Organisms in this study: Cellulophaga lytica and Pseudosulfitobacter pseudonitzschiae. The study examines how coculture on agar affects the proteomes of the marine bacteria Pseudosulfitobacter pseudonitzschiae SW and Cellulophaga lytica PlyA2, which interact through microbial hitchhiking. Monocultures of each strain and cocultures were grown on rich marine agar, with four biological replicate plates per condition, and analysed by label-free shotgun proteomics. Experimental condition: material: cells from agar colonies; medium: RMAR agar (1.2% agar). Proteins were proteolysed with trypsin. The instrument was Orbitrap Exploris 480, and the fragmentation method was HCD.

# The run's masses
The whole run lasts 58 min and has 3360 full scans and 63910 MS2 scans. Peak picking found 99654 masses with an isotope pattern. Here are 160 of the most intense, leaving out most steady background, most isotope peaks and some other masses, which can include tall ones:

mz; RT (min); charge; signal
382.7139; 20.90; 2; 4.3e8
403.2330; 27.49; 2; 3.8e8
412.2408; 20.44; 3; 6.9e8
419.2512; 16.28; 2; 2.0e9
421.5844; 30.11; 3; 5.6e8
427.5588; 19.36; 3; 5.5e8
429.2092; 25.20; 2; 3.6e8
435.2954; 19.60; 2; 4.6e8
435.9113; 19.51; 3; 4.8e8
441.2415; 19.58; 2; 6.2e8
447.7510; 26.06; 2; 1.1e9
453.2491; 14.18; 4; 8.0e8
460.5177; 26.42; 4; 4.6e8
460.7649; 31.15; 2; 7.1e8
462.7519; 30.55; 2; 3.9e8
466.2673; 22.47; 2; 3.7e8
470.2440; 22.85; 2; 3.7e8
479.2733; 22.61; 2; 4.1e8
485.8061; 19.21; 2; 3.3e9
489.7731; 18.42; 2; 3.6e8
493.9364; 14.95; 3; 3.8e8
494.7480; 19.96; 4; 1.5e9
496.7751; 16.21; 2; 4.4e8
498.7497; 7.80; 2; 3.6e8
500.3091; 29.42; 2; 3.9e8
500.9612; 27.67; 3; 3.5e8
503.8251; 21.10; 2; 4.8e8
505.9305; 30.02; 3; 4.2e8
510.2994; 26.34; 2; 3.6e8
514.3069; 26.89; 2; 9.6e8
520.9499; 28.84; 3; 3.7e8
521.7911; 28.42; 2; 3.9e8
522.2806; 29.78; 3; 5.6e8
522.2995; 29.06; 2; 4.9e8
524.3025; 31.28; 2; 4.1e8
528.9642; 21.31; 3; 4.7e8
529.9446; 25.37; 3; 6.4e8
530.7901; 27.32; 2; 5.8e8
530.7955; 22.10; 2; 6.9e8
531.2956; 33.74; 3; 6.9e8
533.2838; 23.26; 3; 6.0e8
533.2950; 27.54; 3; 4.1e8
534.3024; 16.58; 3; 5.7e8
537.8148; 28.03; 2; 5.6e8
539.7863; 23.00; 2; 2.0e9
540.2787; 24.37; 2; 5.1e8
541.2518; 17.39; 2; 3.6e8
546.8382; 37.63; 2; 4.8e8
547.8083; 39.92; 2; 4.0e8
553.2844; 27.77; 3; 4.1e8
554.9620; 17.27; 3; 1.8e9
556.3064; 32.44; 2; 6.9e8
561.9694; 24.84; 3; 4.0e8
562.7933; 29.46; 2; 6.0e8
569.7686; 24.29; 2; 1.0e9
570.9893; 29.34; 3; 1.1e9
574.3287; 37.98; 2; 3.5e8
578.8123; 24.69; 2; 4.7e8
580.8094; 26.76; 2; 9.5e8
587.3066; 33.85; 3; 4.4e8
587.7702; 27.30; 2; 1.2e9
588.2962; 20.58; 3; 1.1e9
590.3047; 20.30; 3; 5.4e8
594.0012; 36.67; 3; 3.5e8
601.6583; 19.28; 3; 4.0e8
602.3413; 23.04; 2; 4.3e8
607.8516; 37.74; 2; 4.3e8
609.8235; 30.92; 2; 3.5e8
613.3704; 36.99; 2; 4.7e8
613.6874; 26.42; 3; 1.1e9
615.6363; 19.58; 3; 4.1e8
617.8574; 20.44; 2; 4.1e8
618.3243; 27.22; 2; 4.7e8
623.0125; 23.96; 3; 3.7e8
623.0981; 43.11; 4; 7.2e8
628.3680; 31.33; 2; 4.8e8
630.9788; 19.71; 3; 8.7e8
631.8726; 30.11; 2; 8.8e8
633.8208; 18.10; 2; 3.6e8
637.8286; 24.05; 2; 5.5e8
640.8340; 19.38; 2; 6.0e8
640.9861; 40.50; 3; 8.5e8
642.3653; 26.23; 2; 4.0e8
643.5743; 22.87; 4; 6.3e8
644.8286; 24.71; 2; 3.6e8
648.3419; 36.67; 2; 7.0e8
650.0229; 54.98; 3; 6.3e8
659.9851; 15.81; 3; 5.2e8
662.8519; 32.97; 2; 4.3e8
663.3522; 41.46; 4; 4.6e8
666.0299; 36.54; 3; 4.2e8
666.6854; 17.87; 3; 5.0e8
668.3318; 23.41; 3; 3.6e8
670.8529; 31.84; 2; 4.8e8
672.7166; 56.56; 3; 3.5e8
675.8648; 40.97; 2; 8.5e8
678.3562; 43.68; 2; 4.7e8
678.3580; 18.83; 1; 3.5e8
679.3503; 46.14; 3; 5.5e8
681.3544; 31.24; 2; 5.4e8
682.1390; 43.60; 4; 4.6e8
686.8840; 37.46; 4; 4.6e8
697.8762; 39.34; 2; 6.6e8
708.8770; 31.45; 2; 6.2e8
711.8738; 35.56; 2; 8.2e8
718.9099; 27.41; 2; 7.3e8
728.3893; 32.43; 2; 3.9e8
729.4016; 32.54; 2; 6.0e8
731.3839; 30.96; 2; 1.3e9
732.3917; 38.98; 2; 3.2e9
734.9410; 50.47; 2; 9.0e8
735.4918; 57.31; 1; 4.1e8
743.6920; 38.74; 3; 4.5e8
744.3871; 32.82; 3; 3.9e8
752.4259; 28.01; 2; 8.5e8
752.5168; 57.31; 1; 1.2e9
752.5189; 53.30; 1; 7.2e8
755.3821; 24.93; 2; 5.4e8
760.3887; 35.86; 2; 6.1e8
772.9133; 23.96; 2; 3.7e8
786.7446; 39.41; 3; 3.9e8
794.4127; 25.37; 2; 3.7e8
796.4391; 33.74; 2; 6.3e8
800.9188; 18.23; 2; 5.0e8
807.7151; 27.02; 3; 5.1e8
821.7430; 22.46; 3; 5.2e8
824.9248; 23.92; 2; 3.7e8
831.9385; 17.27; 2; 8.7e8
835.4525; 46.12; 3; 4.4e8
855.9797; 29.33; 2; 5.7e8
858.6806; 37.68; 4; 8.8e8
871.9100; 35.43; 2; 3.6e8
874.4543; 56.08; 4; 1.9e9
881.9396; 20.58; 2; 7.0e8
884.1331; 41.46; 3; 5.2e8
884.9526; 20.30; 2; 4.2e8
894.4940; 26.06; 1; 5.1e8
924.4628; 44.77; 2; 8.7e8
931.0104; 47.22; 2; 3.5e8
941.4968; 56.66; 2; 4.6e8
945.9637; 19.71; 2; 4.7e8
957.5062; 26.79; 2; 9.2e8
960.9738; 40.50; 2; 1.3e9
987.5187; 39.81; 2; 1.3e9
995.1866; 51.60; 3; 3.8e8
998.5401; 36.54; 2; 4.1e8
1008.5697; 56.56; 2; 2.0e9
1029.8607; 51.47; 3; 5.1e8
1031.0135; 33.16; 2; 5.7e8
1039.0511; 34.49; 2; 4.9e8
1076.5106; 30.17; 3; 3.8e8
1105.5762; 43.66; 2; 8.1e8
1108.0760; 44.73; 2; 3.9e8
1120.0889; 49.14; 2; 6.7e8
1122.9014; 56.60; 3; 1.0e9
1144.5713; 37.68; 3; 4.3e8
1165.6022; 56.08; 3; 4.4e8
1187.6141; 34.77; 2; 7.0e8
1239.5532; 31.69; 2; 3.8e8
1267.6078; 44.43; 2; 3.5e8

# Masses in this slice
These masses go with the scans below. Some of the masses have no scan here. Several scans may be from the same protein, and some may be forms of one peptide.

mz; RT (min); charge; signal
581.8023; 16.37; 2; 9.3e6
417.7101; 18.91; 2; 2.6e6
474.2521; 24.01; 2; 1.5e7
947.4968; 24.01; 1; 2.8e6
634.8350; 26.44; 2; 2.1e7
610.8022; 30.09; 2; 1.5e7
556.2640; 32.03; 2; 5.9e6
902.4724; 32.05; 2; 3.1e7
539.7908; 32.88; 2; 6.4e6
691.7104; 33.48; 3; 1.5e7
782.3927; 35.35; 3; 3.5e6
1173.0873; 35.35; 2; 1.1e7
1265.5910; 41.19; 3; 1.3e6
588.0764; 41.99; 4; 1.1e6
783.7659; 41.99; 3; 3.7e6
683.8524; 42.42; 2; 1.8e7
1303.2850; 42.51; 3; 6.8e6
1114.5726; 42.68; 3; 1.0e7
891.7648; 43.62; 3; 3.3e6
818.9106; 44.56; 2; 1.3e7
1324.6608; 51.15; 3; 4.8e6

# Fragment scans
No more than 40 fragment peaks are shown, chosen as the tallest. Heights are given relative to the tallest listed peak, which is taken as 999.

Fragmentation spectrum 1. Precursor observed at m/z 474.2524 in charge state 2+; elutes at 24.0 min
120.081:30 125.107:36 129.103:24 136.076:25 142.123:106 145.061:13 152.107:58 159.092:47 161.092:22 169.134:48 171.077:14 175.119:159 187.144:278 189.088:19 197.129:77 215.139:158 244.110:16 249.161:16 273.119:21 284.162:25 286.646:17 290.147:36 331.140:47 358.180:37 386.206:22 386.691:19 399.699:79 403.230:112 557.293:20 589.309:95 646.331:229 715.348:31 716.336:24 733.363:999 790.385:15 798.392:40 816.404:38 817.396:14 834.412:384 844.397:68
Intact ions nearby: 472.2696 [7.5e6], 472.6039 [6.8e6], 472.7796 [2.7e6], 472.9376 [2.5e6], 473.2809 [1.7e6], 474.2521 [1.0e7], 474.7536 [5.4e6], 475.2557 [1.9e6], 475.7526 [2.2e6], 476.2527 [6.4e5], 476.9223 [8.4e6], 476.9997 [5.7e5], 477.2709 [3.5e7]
Assigned peaks: 175.119 -> y1, 290.147 -> y2, 403.230 -> y3, 589.309 -> y4, 646.331 -> y5, 733.363 -> y6, 834.412 -> y7, 215.139 -> b2, 273.119 -> y2-17, 386.206 -> y3-17, 286.646 -> y4-17^2, 715.348 -> y6-18, 716.336 -> y6-17, 358.180 -> y6-18^2, 816.404 -> y7-18, 197.129 -> b2-18, 284.162 -> b3-18, 187.144 -> a2, 145.061 -> internal-SG, 161.092 -> internal-TS-28, 171.077 -> internal-TS-18, 189.088 -> internal-TS, 244.110 -> internal-GW, 331.140 -> internal-SGW, 159.092 -> imm(W)
Proposed peptide: LTSGWIDR (prob. 99%)

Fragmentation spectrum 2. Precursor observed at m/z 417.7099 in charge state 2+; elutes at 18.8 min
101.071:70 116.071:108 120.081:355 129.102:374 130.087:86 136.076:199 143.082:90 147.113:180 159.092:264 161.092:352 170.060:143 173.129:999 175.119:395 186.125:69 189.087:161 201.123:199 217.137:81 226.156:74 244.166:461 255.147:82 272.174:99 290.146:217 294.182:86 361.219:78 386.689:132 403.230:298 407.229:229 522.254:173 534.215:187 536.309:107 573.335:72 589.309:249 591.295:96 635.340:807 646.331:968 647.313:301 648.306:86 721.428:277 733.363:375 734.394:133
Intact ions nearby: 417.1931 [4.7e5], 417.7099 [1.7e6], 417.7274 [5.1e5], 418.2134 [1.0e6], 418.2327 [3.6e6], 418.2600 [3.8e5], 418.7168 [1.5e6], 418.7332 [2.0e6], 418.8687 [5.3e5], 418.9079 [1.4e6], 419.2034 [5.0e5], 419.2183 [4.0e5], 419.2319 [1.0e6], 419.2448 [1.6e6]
Against scan 1, this peptide measures about 113.09 Da lighter. Shared peaks include scan 1's y1, y2, y3, y4, y5 and y6.
Assigned peaks: 175.119 -> y1, 290.146 -> y2, 403.230 -> y3, 589.309 -> y4, 646.331 -> y5, 733.363 -> y6, 189.087 -> b2, 161.092 -> a2, 159.092 -> imm(W)
Proposed peptide: TSGWIDR (prob. 99%)

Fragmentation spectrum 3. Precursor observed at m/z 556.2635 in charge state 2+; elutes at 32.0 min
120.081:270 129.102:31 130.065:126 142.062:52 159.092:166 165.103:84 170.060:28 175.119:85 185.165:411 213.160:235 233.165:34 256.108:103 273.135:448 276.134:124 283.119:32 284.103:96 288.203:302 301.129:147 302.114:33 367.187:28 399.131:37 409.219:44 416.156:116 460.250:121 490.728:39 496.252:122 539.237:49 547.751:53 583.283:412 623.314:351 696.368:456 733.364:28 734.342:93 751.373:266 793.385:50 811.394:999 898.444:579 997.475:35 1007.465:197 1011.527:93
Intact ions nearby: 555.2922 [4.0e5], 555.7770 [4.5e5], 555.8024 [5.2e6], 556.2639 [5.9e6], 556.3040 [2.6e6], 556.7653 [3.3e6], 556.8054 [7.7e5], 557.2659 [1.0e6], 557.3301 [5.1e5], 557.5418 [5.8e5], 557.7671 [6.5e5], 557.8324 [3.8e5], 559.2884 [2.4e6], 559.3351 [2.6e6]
Assigned peaks: 175.119 -> y1, 409.219 -> y3, 496.252 -> y4, 583.283 -> y5, 696.368 -> y6, 811.394 -> y7, 997.475 -> y8, 301.129 -> b2, 416.156 -> b3, 793.385 -> y7-18, 490.728 -> y8-17^2, 283.119 -> b2-18, 284.103 -> b2-17, 399.131 -> b3-17, 273.135 -> a2, 547.751 -> precursor-17^2, 302.114 -> internal-WD, 120.081 -> imm(F), 159.092 -> imm(W)
Proposed peptide: NWDLSSSFR (prob. 99%)
Probable second peptide in the scan: VLFQYGDLR, charge 2, m/z 555.80; its peaks: 213.160 -> b2, 288.203 -> y2, 460.250 -> y4, 623.314 -> y5, 751.373 -> y6, 898.444 -> y7, 1011.527 -> y8

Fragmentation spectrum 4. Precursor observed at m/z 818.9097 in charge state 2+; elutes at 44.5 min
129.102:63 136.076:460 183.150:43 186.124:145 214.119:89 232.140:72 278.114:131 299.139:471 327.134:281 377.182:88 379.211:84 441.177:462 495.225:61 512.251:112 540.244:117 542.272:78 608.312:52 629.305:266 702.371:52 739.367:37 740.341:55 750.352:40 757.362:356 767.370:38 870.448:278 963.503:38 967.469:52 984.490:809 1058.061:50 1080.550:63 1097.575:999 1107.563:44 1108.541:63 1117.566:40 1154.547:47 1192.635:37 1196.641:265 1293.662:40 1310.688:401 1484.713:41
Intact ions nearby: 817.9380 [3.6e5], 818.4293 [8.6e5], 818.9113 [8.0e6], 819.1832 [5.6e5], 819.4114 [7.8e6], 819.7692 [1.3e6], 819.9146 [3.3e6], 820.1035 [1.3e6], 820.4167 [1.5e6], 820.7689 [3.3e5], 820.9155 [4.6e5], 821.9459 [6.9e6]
Assigned peaks: 232.140 -> y2, 379.211 -> y3, 542.272 -> y4, 629.305 -> y5, 757.362 -> y6, 870.448 -> y7, 984.490 -> y8, 1097.575 -> y9, 1196.641 -> y10, 1310.688 -> y11, 327.134 -> b2, 441.177 -> b3, 540.244 -> b4, 767.370 -> b6, 740.341 -> y6-17, 967.469 -> y8-17, 1080.550 -> y9-17, 1293.662 -> y11-17, 750.352 -> b6-17, 299.139 -> a2, 512.251 -> a4, 186.124 -> internal-NV-28, 214.119 -> internal-NV, 278.114 -> internal-YN, 377.182 -> internal-YNV, 136.076 -> imm(Y)
Proposed peptide: YYNVLNLQSYFGR (prob. 99%)

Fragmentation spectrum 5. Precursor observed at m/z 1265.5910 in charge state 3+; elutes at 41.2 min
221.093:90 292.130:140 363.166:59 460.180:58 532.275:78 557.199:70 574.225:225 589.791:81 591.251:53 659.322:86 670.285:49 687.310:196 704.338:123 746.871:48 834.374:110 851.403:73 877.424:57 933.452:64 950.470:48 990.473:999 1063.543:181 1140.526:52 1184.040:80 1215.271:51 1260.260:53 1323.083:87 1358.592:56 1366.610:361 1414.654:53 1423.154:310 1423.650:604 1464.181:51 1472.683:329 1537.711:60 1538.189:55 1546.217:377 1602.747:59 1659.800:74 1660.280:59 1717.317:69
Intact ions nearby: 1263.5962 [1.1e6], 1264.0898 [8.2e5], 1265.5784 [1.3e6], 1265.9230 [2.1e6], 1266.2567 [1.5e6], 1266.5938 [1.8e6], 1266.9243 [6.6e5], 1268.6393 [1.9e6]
Assigned peaks: 532.275 -> y8^2, 589.791 -> y9^2, 746.871 -> y12^2, 877.424 -> y14^2, 990.473 -> y16^2, 1140.526 -> y19^2, 1184.040 -> y20^2, 1323.083 -> y22^2, 1366.610 -> y23^2, 1423.154 -> y24^2, 1472.683 -> y25^2, 1546.217 -> y26^2, 1602.747 -> y27^2, 1659.800 -> y28^2, 221.093 -> b2, 292.130 -> b3, 363.166 -> b4, 591.251 -> b6, 704.338 -> b7, 851.403 -> b8, 950.470 -> b9, 1063.543 -> b10, 1414.654 -> y24-17^2, 1464.181 -> y25-17^2, 1537.711 -> y26-17^2, 460.180 -> b5-17, 574.225 -> b6-17, 687.310 -> b7-17, 834.374 -> b8-17, 933.452 -> b9-17, 1423.650 -> y24^2 13C
Proposed peptide: YGAANNLFVISDYSGQDPENFNSIDNNFYPRPR (prob. 99%)

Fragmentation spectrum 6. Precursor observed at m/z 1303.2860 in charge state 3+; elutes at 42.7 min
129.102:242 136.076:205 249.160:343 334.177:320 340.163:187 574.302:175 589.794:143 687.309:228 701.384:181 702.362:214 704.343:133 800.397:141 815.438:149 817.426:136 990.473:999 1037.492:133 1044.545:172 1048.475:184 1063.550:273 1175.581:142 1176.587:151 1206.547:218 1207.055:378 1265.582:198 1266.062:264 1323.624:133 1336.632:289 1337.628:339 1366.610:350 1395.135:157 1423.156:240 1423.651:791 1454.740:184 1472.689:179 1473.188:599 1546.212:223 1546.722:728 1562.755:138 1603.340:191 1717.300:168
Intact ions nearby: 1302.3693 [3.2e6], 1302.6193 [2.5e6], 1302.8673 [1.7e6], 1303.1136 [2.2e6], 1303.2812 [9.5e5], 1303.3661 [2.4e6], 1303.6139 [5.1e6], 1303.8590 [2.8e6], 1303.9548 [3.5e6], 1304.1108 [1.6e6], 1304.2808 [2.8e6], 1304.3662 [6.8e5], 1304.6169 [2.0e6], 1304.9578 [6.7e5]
Relative to scan 5, the neutral mass is about 113.09 Da heavier. Shared peaks include that scan's y9^2, y16^2, y23^2, y24^2, y25^2 and y26^2. Shifted by that mass: scan 5's b2 to 334.177 (b3 here), b6 to 704.343 (b7 here), b7 to 817.426 (b8 here), b9 to 1063.550 (b10 here).
Assigned peaks: 589.794 -> y9^2, 990.473 -> y16^2, 1265.582 -> y21^2, 1366.610 -> y23^2, 1423.156 -> y24^2, 1472.689 -> y25^2, 1546.212 -> y26^2, 334.177 -> b3, 704.343 -> b7, 817.426 -> b8, 1063.550 -> b10, 687.309 -> b7-17, 800.397 -> b8-17, 249.160 -> a2, 136.076 -> imm(Y), 1423.651 -> y24^2 13C, 1473.188 -> y25^2 13C, 1546.722 -> y26^2 13C
Proposed peptide: IYGAANNLFVISDYSGQDPENFNSIDNNFYPRPR (prob. 90%)

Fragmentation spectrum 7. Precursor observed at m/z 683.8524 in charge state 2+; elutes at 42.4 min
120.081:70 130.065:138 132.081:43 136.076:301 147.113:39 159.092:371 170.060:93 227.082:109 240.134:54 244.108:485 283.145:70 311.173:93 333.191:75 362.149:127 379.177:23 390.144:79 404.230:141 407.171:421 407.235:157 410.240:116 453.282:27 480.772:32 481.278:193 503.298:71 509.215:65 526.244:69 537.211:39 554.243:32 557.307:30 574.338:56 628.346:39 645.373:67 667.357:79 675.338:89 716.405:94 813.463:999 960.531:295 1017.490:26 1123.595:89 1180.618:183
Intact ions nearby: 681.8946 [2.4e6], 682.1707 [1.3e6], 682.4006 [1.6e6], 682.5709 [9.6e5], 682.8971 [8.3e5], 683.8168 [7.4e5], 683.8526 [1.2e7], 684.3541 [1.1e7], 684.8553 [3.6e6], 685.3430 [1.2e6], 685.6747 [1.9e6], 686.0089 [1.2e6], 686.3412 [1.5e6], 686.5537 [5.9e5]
Assigned peaks: 147.113 -> y1, 333.191 -> y2, 404.230 -> y3, 503.298 -> y4, 574.338 -> y5, 645.373 -> y6, 716.405 -> y7, 813.463 -> y8, 407.235 -> y8^2, 960.531 -> y9, 480.772 -> y9^2, 1123.595 -> y10, 1180.618 -> y11, 244.108 -> b2, 407.171 -> b3, 554.243 -> b4, 557.307 -> y5-17, 628.346 -> y6-17, 379.177 -> a3, 526.244 -> a4, 675.338 -> precursor-17^2, 240.134 -> internal-PAA, 311.173 -> internal-PAAA, 410.240 -> internal-PAAAV, 481.278 -> internal-PAAAVA, 120.081 -> imm(F), 136.076 -> imm(Y), 159.092 -> imm(W)
Proposed peptide: WGYFPAAAVAWK (prob. 99%)

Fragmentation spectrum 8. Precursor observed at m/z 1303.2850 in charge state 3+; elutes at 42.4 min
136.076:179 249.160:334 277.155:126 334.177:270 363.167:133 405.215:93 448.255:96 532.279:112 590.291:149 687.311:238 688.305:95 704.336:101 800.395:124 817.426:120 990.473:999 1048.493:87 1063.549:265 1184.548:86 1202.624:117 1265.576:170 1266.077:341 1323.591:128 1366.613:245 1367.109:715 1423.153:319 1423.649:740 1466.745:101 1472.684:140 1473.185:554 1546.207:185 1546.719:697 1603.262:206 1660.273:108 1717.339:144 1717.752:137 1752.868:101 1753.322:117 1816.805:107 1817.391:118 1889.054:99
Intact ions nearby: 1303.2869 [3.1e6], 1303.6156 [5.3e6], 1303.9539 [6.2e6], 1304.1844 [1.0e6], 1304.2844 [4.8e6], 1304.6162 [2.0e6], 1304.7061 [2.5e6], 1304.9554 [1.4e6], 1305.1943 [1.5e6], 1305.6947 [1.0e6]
Same precursor as scan 6 and at about the same time. Recurring here: that scan's b8, b10, y16^2, y21^2, y23^2, y24^2, y25^2 and y26^2.
Assigned peaks: 532.279 -> y8^2, 990.473 -> y16^2, 1265.576 -> y21^2, 1366.613 -> y23^2, 1423.153 -> y24^2, 1472.684 -> y25^2, 1546.207 -> y26^2, 277.155 -> b2, 334.177 -> b3, 405.215 -> b4, 590.291 -> b6, 704.336 -> b7, 817.426 -> b8, 1063.549 -> b10, 687.311 -> b7-17, 800.395 -> b8-17, 249.160 -> a2, 363.167 -> internal-YGAA, 136.076 -> imm(Y), 1266.077 -> y21^2 13C, 1367.109 -> y23^2 13C, 1423.649 -> y24^2 13C
Proposed peptide: IYGAANNLFVISDYSGQDPENFNSIDNNFYPRPR (prob. 90%)

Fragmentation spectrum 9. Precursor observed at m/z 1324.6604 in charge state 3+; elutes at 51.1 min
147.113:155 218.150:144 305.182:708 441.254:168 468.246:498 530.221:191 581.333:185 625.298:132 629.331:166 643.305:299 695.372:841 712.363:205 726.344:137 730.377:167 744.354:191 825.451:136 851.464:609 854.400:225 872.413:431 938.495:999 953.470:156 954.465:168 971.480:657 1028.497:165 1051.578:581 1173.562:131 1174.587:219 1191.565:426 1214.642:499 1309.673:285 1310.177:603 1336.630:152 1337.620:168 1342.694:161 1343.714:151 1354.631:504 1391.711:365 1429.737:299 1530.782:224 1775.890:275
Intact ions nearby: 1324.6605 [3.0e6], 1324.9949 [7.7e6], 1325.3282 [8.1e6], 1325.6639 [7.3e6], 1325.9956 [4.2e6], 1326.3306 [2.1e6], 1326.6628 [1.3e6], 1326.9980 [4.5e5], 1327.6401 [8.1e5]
Assigned peaks: 147.113 -> y1, 218.150 -> y2, 305.182 -> y3, 468.246 -> y4, 581.333 -> y5, 695.372 -> y6, 851.464 -> y8, 938.495 -> y9, 1051.578 -> y10, 1214.642 -> y11, 1342.694 -> y12, 1429.737 -> y13, 1530.782 -> y14, 1775.890 -> y17, 1309.673 -> y25^2, 530.221 -> b5, 643.305 -> b6, 744.354 -> b7, 872.413 -> b9, 971.480 -> b10, 1028.497 -> b11, 1191.565 -> b12, 1354.631 -> b13, 625.298 -> b6-18, 726.344 -> b7-18, 854.400 -> b9-18, 953.470 -> b10-18, 1173.562 -> b12-18, 1336.630 -> b13-18, 629.331 -> internal-PSSPLF, 1310.177 -> y25^2 13C
Proposed peptide: TGQQDITGAVGYYPSSPLFTIGSTTSQYLSGVNLYSAK (prob. 99%)

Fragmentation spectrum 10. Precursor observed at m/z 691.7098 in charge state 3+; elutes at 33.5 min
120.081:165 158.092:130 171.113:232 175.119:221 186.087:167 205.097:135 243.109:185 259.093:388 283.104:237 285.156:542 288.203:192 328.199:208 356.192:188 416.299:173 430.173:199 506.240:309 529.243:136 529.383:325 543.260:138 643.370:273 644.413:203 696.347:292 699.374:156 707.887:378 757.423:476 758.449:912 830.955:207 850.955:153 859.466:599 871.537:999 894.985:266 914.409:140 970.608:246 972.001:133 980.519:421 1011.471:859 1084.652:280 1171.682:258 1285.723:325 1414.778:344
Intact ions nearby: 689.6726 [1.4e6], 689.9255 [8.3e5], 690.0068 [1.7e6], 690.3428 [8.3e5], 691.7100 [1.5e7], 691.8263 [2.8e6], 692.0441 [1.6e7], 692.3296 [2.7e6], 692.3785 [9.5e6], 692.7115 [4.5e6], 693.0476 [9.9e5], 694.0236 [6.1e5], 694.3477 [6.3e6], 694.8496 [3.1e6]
Assigned peaks: 175.119 -> y1, 288.203 -> y2, 416.299 -> y3, 529.383 -> y4, 644.413 -> y5, 758.449 -> y6, 871.537 -> y7, 970.608 -> y8, 1084.652 -> y9, 1171.682 -> y10, 1285.723 -> y11, 643.370 -> y11^2, 1414.778 -> y12, 707.887 -> y12^2, 757.423 -> y13^2, 830.955 -> y14^2, 859.466 -> y15^2, 894.985 -> y16^2, 980.519 -> y18^2, 171.113 -> b2, 285.156 -> b3, 356.192 -> b4, 158.092 -> y1-17, 699.374 -> y12-17^2, 850.955 -> y15-17^2, 972.001 -> y18-17^2, 543.260 -> b6-17, 328.199 -> a4, 186.087 -> internal-NA, 205.097 -> internal-GF, 243.109 -> internal-GNA, 120.081 -> imm(F)
Proposed peptide: IGNAGFVENSNVINDLKLR (prob. 99%)

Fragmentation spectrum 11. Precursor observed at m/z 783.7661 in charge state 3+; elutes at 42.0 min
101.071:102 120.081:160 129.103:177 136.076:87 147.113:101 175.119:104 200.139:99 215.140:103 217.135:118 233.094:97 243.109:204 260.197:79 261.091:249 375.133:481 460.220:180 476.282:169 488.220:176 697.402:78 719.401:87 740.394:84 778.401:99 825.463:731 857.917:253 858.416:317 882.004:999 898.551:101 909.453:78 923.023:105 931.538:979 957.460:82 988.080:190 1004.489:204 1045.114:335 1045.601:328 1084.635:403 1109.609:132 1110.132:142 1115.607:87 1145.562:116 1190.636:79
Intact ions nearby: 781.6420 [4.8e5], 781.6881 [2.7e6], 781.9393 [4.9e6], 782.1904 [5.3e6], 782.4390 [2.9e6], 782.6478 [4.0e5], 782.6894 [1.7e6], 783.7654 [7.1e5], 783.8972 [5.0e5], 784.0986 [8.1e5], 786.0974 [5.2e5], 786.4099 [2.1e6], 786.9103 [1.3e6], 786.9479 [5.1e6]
Assigned peaks: 175.119 -> y1, 476.282 -> y4, 719.401 -> y6, 825.463 -> y14^2, 882.004 -> y15^2, 931.538 -> y16^2, 988.080 -> y17^2, 1045.114 -> y18^2, 1109.609 -> y19^2, 261.091 -> b2, 375.133 -> b3, 488.220 -> b4, 923.023 -> y16-17^2, 233.094 -> a2, 460.220 -> a4, 120.081 -> imm(F)
Proposed peptide: MENIVIGFRVPNFLKDTSLR (prob. 99%)

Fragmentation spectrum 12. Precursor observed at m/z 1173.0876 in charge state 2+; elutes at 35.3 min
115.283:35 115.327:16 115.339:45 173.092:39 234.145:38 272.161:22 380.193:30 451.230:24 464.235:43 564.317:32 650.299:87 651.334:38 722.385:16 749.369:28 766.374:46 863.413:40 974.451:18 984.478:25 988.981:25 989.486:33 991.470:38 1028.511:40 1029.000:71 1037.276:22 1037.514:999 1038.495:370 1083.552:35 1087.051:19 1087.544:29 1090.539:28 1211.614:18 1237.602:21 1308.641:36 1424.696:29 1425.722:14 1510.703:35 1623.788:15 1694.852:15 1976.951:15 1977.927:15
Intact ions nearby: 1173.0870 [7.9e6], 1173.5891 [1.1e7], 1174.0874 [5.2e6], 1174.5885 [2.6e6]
Assigned peaks: 234.145 -> y2, 464.235 -> y4, 650.299 -> y6, 749.369 -> y7, 863.413 -> y8, 991.470 -> y9, 1090.539 -> y10, 1237.602 -> y11, 1308.641 -> y12, 1510.703 -> y14, 1623.788 -> y15, 1976.951 -> y19, 988.981 -> y19^2, 1087.051 -> y21^2, 173.092 -> b2, 272.161 -> b3, 722.385 -> b8, 974.451 -> y9-17, 1028.511 -> y20-18^2, 1029.000 -> y20-17^2, 380.193 -> internal-PPGQ, 451.230 -> internal-PPGQA, 564.317 -> internal-PPGQAL, 989.486 -> y19^2 13C, 1087.544 -> y21^2 13C
Proposed peptide: TAVPPGQALSDAFVQNVGETESK (prob. 99%)

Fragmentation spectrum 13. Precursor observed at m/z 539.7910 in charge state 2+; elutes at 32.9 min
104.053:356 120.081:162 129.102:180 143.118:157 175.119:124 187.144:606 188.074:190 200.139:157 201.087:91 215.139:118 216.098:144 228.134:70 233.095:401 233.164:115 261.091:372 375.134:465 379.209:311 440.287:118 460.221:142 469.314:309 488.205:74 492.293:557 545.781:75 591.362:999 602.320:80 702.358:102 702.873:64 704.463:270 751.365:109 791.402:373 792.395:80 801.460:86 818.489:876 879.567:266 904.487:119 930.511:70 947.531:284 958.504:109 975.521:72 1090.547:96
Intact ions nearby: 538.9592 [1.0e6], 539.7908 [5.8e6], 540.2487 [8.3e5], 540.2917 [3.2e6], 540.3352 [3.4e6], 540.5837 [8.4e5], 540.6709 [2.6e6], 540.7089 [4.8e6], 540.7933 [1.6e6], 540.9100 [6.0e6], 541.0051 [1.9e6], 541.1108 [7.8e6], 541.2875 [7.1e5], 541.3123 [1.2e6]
Relative to scan 11, the neutral mass is about 1270.71 Da lighter. Recurring here: scan 11's b2, b3 and y1.
Assigned peaks: 175.119 -> y1, 379.209 -> y3, 492.293 -> y4, 591.362 -> y5, 818.489 -> y7, 947.531 -> y8, 261.091 -> b2, 375.134 -> b3, 801.460 -> y7-17, 930.511 -> y8-17, 233.095 -> a2, 200.139 -> internal-NI-28, 228.134 -> internal-NI, 440.287 -> internal-NIVI, 104.053 -> imm(M), 120.081 -> imm(F)
Proposed peptide: MENIVIGFR (prob. 99%)

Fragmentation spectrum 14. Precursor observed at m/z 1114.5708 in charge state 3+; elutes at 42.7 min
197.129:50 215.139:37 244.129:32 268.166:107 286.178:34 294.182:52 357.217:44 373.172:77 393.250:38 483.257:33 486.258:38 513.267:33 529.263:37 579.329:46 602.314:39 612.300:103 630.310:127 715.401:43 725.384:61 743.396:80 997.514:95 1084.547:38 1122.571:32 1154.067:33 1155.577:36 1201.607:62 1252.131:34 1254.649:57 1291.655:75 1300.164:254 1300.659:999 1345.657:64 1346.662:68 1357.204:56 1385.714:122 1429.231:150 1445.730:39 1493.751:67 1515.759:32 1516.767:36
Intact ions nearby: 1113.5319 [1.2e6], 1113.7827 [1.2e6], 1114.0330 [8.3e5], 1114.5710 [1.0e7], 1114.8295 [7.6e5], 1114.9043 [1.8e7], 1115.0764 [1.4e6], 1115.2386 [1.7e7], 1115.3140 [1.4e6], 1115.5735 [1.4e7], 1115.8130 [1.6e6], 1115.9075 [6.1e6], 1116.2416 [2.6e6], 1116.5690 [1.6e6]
Assigned peaks: 294.182 -> y2, 393.250 -> y3, 197.129 -> y3^2, 579.329 -> y4, 997.514 -> y8, 1345.657 -> y11, 1515.759 -> y13, 1300.164 -> y24^2, 215.139 -> b2, 286.178 -> b3, 357.217 -> b4, 486.258 -> b5, 630.310 -> b7, 743.396 -> b8, 1346.662 -> b27^2, 1084.547 -> y19-18^2, 268.166 -> b3-18, 612.300 -> b7-18, 725.384 -> b8-18, 602.314 -> a7, 715.401 -> a8, 244.129 -> internal-TAA, 373.172 -> internal-TAAE, 513.267 -> internal-PTGTGV, 1516.767 -> y13 13C
Proposed peptide: ITAAESGLPTGTGVSLAYHAVGYQPYSAWVFK (prob. 90%)

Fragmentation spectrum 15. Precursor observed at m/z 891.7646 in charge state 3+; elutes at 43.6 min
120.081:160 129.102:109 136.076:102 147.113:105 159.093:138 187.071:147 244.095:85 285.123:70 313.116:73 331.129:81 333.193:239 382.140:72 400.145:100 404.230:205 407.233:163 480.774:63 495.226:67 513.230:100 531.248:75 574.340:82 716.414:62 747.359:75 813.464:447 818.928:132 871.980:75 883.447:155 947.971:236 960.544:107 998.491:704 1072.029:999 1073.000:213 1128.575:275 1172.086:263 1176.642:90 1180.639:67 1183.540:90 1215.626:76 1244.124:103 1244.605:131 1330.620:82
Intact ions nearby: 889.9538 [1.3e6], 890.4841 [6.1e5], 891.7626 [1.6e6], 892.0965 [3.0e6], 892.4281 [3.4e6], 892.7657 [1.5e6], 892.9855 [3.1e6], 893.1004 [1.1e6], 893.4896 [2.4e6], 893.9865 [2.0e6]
Against scan 7, this peptide measures about 1306.58 Da heavier. Recurring here: scan 7's y3, y5, y7, y8, y8^2, y9, y9^2 and y11.
Assigned peaks: 147.113 -> y1, 333.193 -> y2, 404.230 -> y3, 574.340 -> y5, 716.414 -> y7, 813.464 -> y8, 407.233 -> y8^2, 960.544 -> y9, 480.774 -> y9^2, 1180.639 -> y11, 818.928 -> y14^2, 883.447 -> y15^2, 947.971 -> y16^2, 998.491 -> y17^2, 1072.029 -> y18^2, 1128.575 -> y19^2, 1172.086 -> y20^2, 1215.626 -> y21^2, 1244.124 -> y22^2, 187.071 -> b2, 244.095 -> b3, 331.129 -> b4, 531.248 -> b6, 129.102 -> y1-18, 313.116 -> b4-18, 400.145 -> b5-18, 513.230 -> b6-18, 120.081 -> imm(F), 136.076 -> imm(Y), 159.093 -> imm(W)
Proposed peptide: ADGSSLFTEENRWGYFPAAAVAWK (prob. 99%)

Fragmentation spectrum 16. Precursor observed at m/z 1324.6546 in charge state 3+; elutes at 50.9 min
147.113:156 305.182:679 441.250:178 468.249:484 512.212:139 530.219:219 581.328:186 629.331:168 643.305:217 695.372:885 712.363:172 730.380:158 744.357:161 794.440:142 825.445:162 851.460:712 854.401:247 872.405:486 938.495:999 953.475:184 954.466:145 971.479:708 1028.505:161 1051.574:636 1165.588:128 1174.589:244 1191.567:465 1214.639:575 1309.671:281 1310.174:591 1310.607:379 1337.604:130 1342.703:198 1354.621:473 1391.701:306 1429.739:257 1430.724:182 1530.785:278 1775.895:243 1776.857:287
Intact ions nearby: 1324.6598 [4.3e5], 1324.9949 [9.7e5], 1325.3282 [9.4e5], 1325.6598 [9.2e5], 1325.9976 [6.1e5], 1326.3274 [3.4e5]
Same precursor as scan 9 and at about the same time. Shared peaks include that scan's y9, y10, y11, y12, y13, y14, y17 and y25^2.
Assigned peaks: 147.113 -> y1, 305.182 -> y3, 468.249 -> y4, 581.328 -> y5, 695.372 -> y6, 794.440 -> y7, 851.460 -> y8, 938.495 -> y9, 1051.574 -> y10, 1214.639 -> y11, 1342.703 -> y12, 1429.739 -> y13, 1530.785 -> y14, 1775.895 -> y17, 1309.671 -> y25^2, 530.219 -> b5, 643.305 -> b6, 744.357 -> b7, 872.405 -> b9, 971.479 -> b10, 1028.505 -> b11, 1191.567 -> b12, 1354.621 -> b13, 1165.588 -> y22-17^2, 512.212 -> b5-18, 854.401 -> b9-18, 953.475 -> b10-18, 954.466 -> b10-17, 1337.604 -> b13-17, 629.331 -> internal-PSSPLF, 1310.174 -> y25^2 13C
Proposed peptide: TGQQDITGAVGYYPSSPLFTIGSTTSQYLSGVNLYSAK (prob. 99%)

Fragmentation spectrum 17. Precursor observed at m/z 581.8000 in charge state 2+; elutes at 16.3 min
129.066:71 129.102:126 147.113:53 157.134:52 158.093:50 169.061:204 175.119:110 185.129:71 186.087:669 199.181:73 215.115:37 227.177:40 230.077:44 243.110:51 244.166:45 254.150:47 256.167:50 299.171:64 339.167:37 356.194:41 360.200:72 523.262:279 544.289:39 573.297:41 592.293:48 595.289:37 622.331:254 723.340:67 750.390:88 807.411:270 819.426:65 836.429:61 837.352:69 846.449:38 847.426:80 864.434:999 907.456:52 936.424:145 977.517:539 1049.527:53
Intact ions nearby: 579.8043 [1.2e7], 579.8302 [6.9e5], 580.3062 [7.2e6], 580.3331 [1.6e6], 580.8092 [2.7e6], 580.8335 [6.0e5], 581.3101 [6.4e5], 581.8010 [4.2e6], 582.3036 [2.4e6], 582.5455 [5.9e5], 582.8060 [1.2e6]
Assigned peaks: 175.119 -> y1, 360.200 -> y3, 523.262 -> y4, 622.331 -> y5, 750.390 -> y6, 807.411 -> y7, 864.434 -> y8, 977.517 -> y9, 186.087 -> b2, 299.171 -> b3, 356.194 -> b4, 169.061 -> b2-17, 339.167 -> b4-17, 158.093 -> a2, 243.110 -> internal-GGQ
Proposed peptide: GQLGGQVYNAR (prob. 90%)

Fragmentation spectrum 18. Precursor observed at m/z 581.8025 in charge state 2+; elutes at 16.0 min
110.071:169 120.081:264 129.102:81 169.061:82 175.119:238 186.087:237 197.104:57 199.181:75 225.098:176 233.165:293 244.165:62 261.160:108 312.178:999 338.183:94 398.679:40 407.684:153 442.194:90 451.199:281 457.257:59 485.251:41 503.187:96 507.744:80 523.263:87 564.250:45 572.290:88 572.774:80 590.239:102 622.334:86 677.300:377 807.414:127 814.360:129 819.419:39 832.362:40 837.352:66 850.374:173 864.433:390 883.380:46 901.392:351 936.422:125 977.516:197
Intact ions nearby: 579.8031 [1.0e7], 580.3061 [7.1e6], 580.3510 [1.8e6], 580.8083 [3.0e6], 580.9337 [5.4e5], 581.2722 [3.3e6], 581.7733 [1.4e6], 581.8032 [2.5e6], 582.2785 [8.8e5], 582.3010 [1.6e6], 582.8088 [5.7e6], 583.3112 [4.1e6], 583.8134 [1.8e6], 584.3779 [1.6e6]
Same precursor as scan 17 and at about the same time. Recurring here: scan 17's b2, y1, y4, y5, y7, y8 and y9.
Assigned peaks: 175.119 -> y1, 523.263 -> y4, 622.334 -> y5, 807.414 -> y7, 864.433 -> y8, 977.516 -> y9, 186.087 -> b2, 169.061 -> b2-17, 338.183 -> b4-18
Proposed peptide: GQLGGQVYNAR (prob. 99%)

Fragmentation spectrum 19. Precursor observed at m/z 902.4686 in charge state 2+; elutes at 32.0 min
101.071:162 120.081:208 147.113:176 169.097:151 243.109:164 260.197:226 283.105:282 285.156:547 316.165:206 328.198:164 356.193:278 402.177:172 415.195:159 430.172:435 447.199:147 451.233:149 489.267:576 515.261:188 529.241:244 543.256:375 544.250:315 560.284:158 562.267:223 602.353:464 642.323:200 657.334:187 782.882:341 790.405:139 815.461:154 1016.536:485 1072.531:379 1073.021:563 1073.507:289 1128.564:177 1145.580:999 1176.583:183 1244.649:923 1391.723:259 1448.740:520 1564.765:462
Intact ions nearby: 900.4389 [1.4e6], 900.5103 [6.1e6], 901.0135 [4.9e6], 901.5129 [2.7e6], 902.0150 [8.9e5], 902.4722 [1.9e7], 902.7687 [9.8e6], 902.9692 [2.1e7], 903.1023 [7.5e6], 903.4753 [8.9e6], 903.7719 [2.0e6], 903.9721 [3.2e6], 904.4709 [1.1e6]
Relative to scan 10, this peptide measures about 269.18 Da lighter. Recurring here: that scan's b3 and b4. Moved by the same mass: scan 10's y3 to 147.113 (y1 here), y4 to 260.197 (y2 here), y6 to 489.267 (y4 here), y7 to 602.353 (y5 here), y9 to 815.461 (y7 here).
Assigned peaks: 147.113 -> y1, 260.197 -> y2, 489.267 -> y4, 602.353 -> y5, 815.461 -> y7, 1016.536 -> y9, 1145.580 -> y10, 1244.649 -> y11, 1391.723 -> y12, 1448.740 -> y13, 285.156 -> b3, 356.193 -> b4, 560.284 -> b6, 1128.564 -> y10-17, 543.256 -> b6-17, 642.323 -> b7-17, 328.198 -> a4, 243.109 -> internal-GNA, 120.081 -> imm(F)
Proposed peptide: IGNAGFVENSNVINDLK (prob. 99%)
Probable second peptide in the scan: AAQSGFPAFYTPAGYGTEVAEGKETR, charge 3, m/z 902.44; its peaks: 415.195 -> b5, 790.405 -> y7, 1176.583 -> y11, 1564.765 -> y15

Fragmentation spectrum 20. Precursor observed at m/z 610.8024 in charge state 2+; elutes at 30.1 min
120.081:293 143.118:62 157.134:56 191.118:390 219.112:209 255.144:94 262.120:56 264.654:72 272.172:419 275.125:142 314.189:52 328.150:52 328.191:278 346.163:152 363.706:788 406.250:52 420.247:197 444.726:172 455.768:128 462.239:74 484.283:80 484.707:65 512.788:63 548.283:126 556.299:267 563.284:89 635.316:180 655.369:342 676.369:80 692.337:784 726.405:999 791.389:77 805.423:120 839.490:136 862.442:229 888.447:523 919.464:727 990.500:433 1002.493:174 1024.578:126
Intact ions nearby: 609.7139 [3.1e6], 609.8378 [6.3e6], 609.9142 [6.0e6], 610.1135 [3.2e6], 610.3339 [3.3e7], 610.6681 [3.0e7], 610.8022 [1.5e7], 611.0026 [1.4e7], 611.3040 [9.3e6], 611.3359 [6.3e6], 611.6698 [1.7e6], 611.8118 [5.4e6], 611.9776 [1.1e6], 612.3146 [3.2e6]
Assigned peaks: 462.239 -> y3, 563.284 -> y4, 676.369 -> y5, 791.389 -> y6, 888.447 -> y7, 444.726 -> y7^2, 1002.493 -> y8, 219.112 -> b2, 191.118 -> a2, 120.081 -> imm(F)
Proposed peptide: AFNPDLTWEK (prob. 99%)
Probable second peptide in the scan: HHAPIVAIAGGLGSFEPR, charge 3, m/z 610.33; its peaks: 272.172 -> y2, 275.125 -> b2, 346.163 -> b3, 548.283 -> y4, 556.299 -> b5, 635.316 -> y5, 655.369 -> b6, 692.337 -> y6, 726.405 -> b7, 805.423 -> y7, 839.490 -> b8, 862.442 -> y8, 919.464 -> y9, 990.500 -> y10

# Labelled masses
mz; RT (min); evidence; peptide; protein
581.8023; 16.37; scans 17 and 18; GQLGGQVYNAR; TonB-dependent receptor plug (F0RHI0)
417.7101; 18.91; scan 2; TSGWIDR; TonB-dependent receptor plug (F0RHI0)
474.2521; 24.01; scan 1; LTSGWIDR; TonB-dependent receptor plug (F0RHI0)
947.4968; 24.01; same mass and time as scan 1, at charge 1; LTSGWIDR; TonB-dependent receptor plug (F0RHI0)
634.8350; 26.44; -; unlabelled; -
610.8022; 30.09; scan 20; AFNPDLTWEK; TonB-dependent receptor plug (F0RHI0)
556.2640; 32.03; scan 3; NWDLSSSFR; TonB-dependent receptor plug (F0RHI0)
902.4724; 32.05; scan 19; IGNAGFVENSNVINDLK; TonB-dependent receptor plug (F0RHI0)
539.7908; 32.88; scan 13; MENIVIGFR; TonB-dependent receptor plug (F0RHI0)
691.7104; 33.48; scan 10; IGNAGFVENSNVINDLKLR; TonB-dependent receptor plug (F0RHI0)
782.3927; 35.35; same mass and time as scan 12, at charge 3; TAVPPGQALSDAFVQNVGETESK; TonB-dependent receptor plug (F0RHI0)
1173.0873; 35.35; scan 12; TAVPPGQALSDAFVQNVGETESK; TonB-dependent receptor plug (F0RHI0)
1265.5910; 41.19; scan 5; YGAANNLFVISDYSGQDPENFNSIDNNFYPRPR; TonB-dependent receptor plug (F0RHI0)
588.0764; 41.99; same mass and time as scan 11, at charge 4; MENIVIGFRVPNFLKDTSLR; TonB-dependent receptor plug (F0RHI0)
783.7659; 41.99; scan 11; MENIVIGFRVPNFLKDTSLR; TonB-dependent receptor plug (F0RHI0)
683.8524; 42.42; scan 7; WGYFPAAAVAWK; TonB-dependent receptor plug (F0RHI0)
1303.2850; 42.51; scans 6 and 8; IYGAANNLFVISDYSGQDPENFNSIDNNFYPRPR; TonB-dependent receptor plug (F0RHI0)
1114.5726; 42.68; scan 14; ITAAESGLPTGTGVSLAYHAVGYQPYSAWVFK; TonB-dependent receptor plug (F0RHI0)
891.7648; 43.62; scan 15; ADGSSLFTEENRWGYFPAAAVAWK; TonB-dependent receptor plug (F0RHI0)
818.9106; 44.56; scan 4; YYNVLNLQSYFGR; TonB-dependent receptor plug (F0RHI0)
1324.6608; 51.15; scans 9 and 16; TGQQDITGAVGYYPSSPLFTIGSTTSQYLSGVNLYSAK; TonB-dependent receptor plug (F0RHI0)

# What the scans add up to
- Scans 1, 2, 3, 4, 5, 6, 7, 8, 9, 10, 11, 12, 13, 14, 15, 16, 17, 18, 19 and 20: 17 peptides of TonB-dependent receptor plug (Celly_2429, F0RHI0). These scans cover residues 588-600, 617-659, 665-712, 748-770, 810-841, 890-909, 911-918 and 964-1017 of its 1027 residues.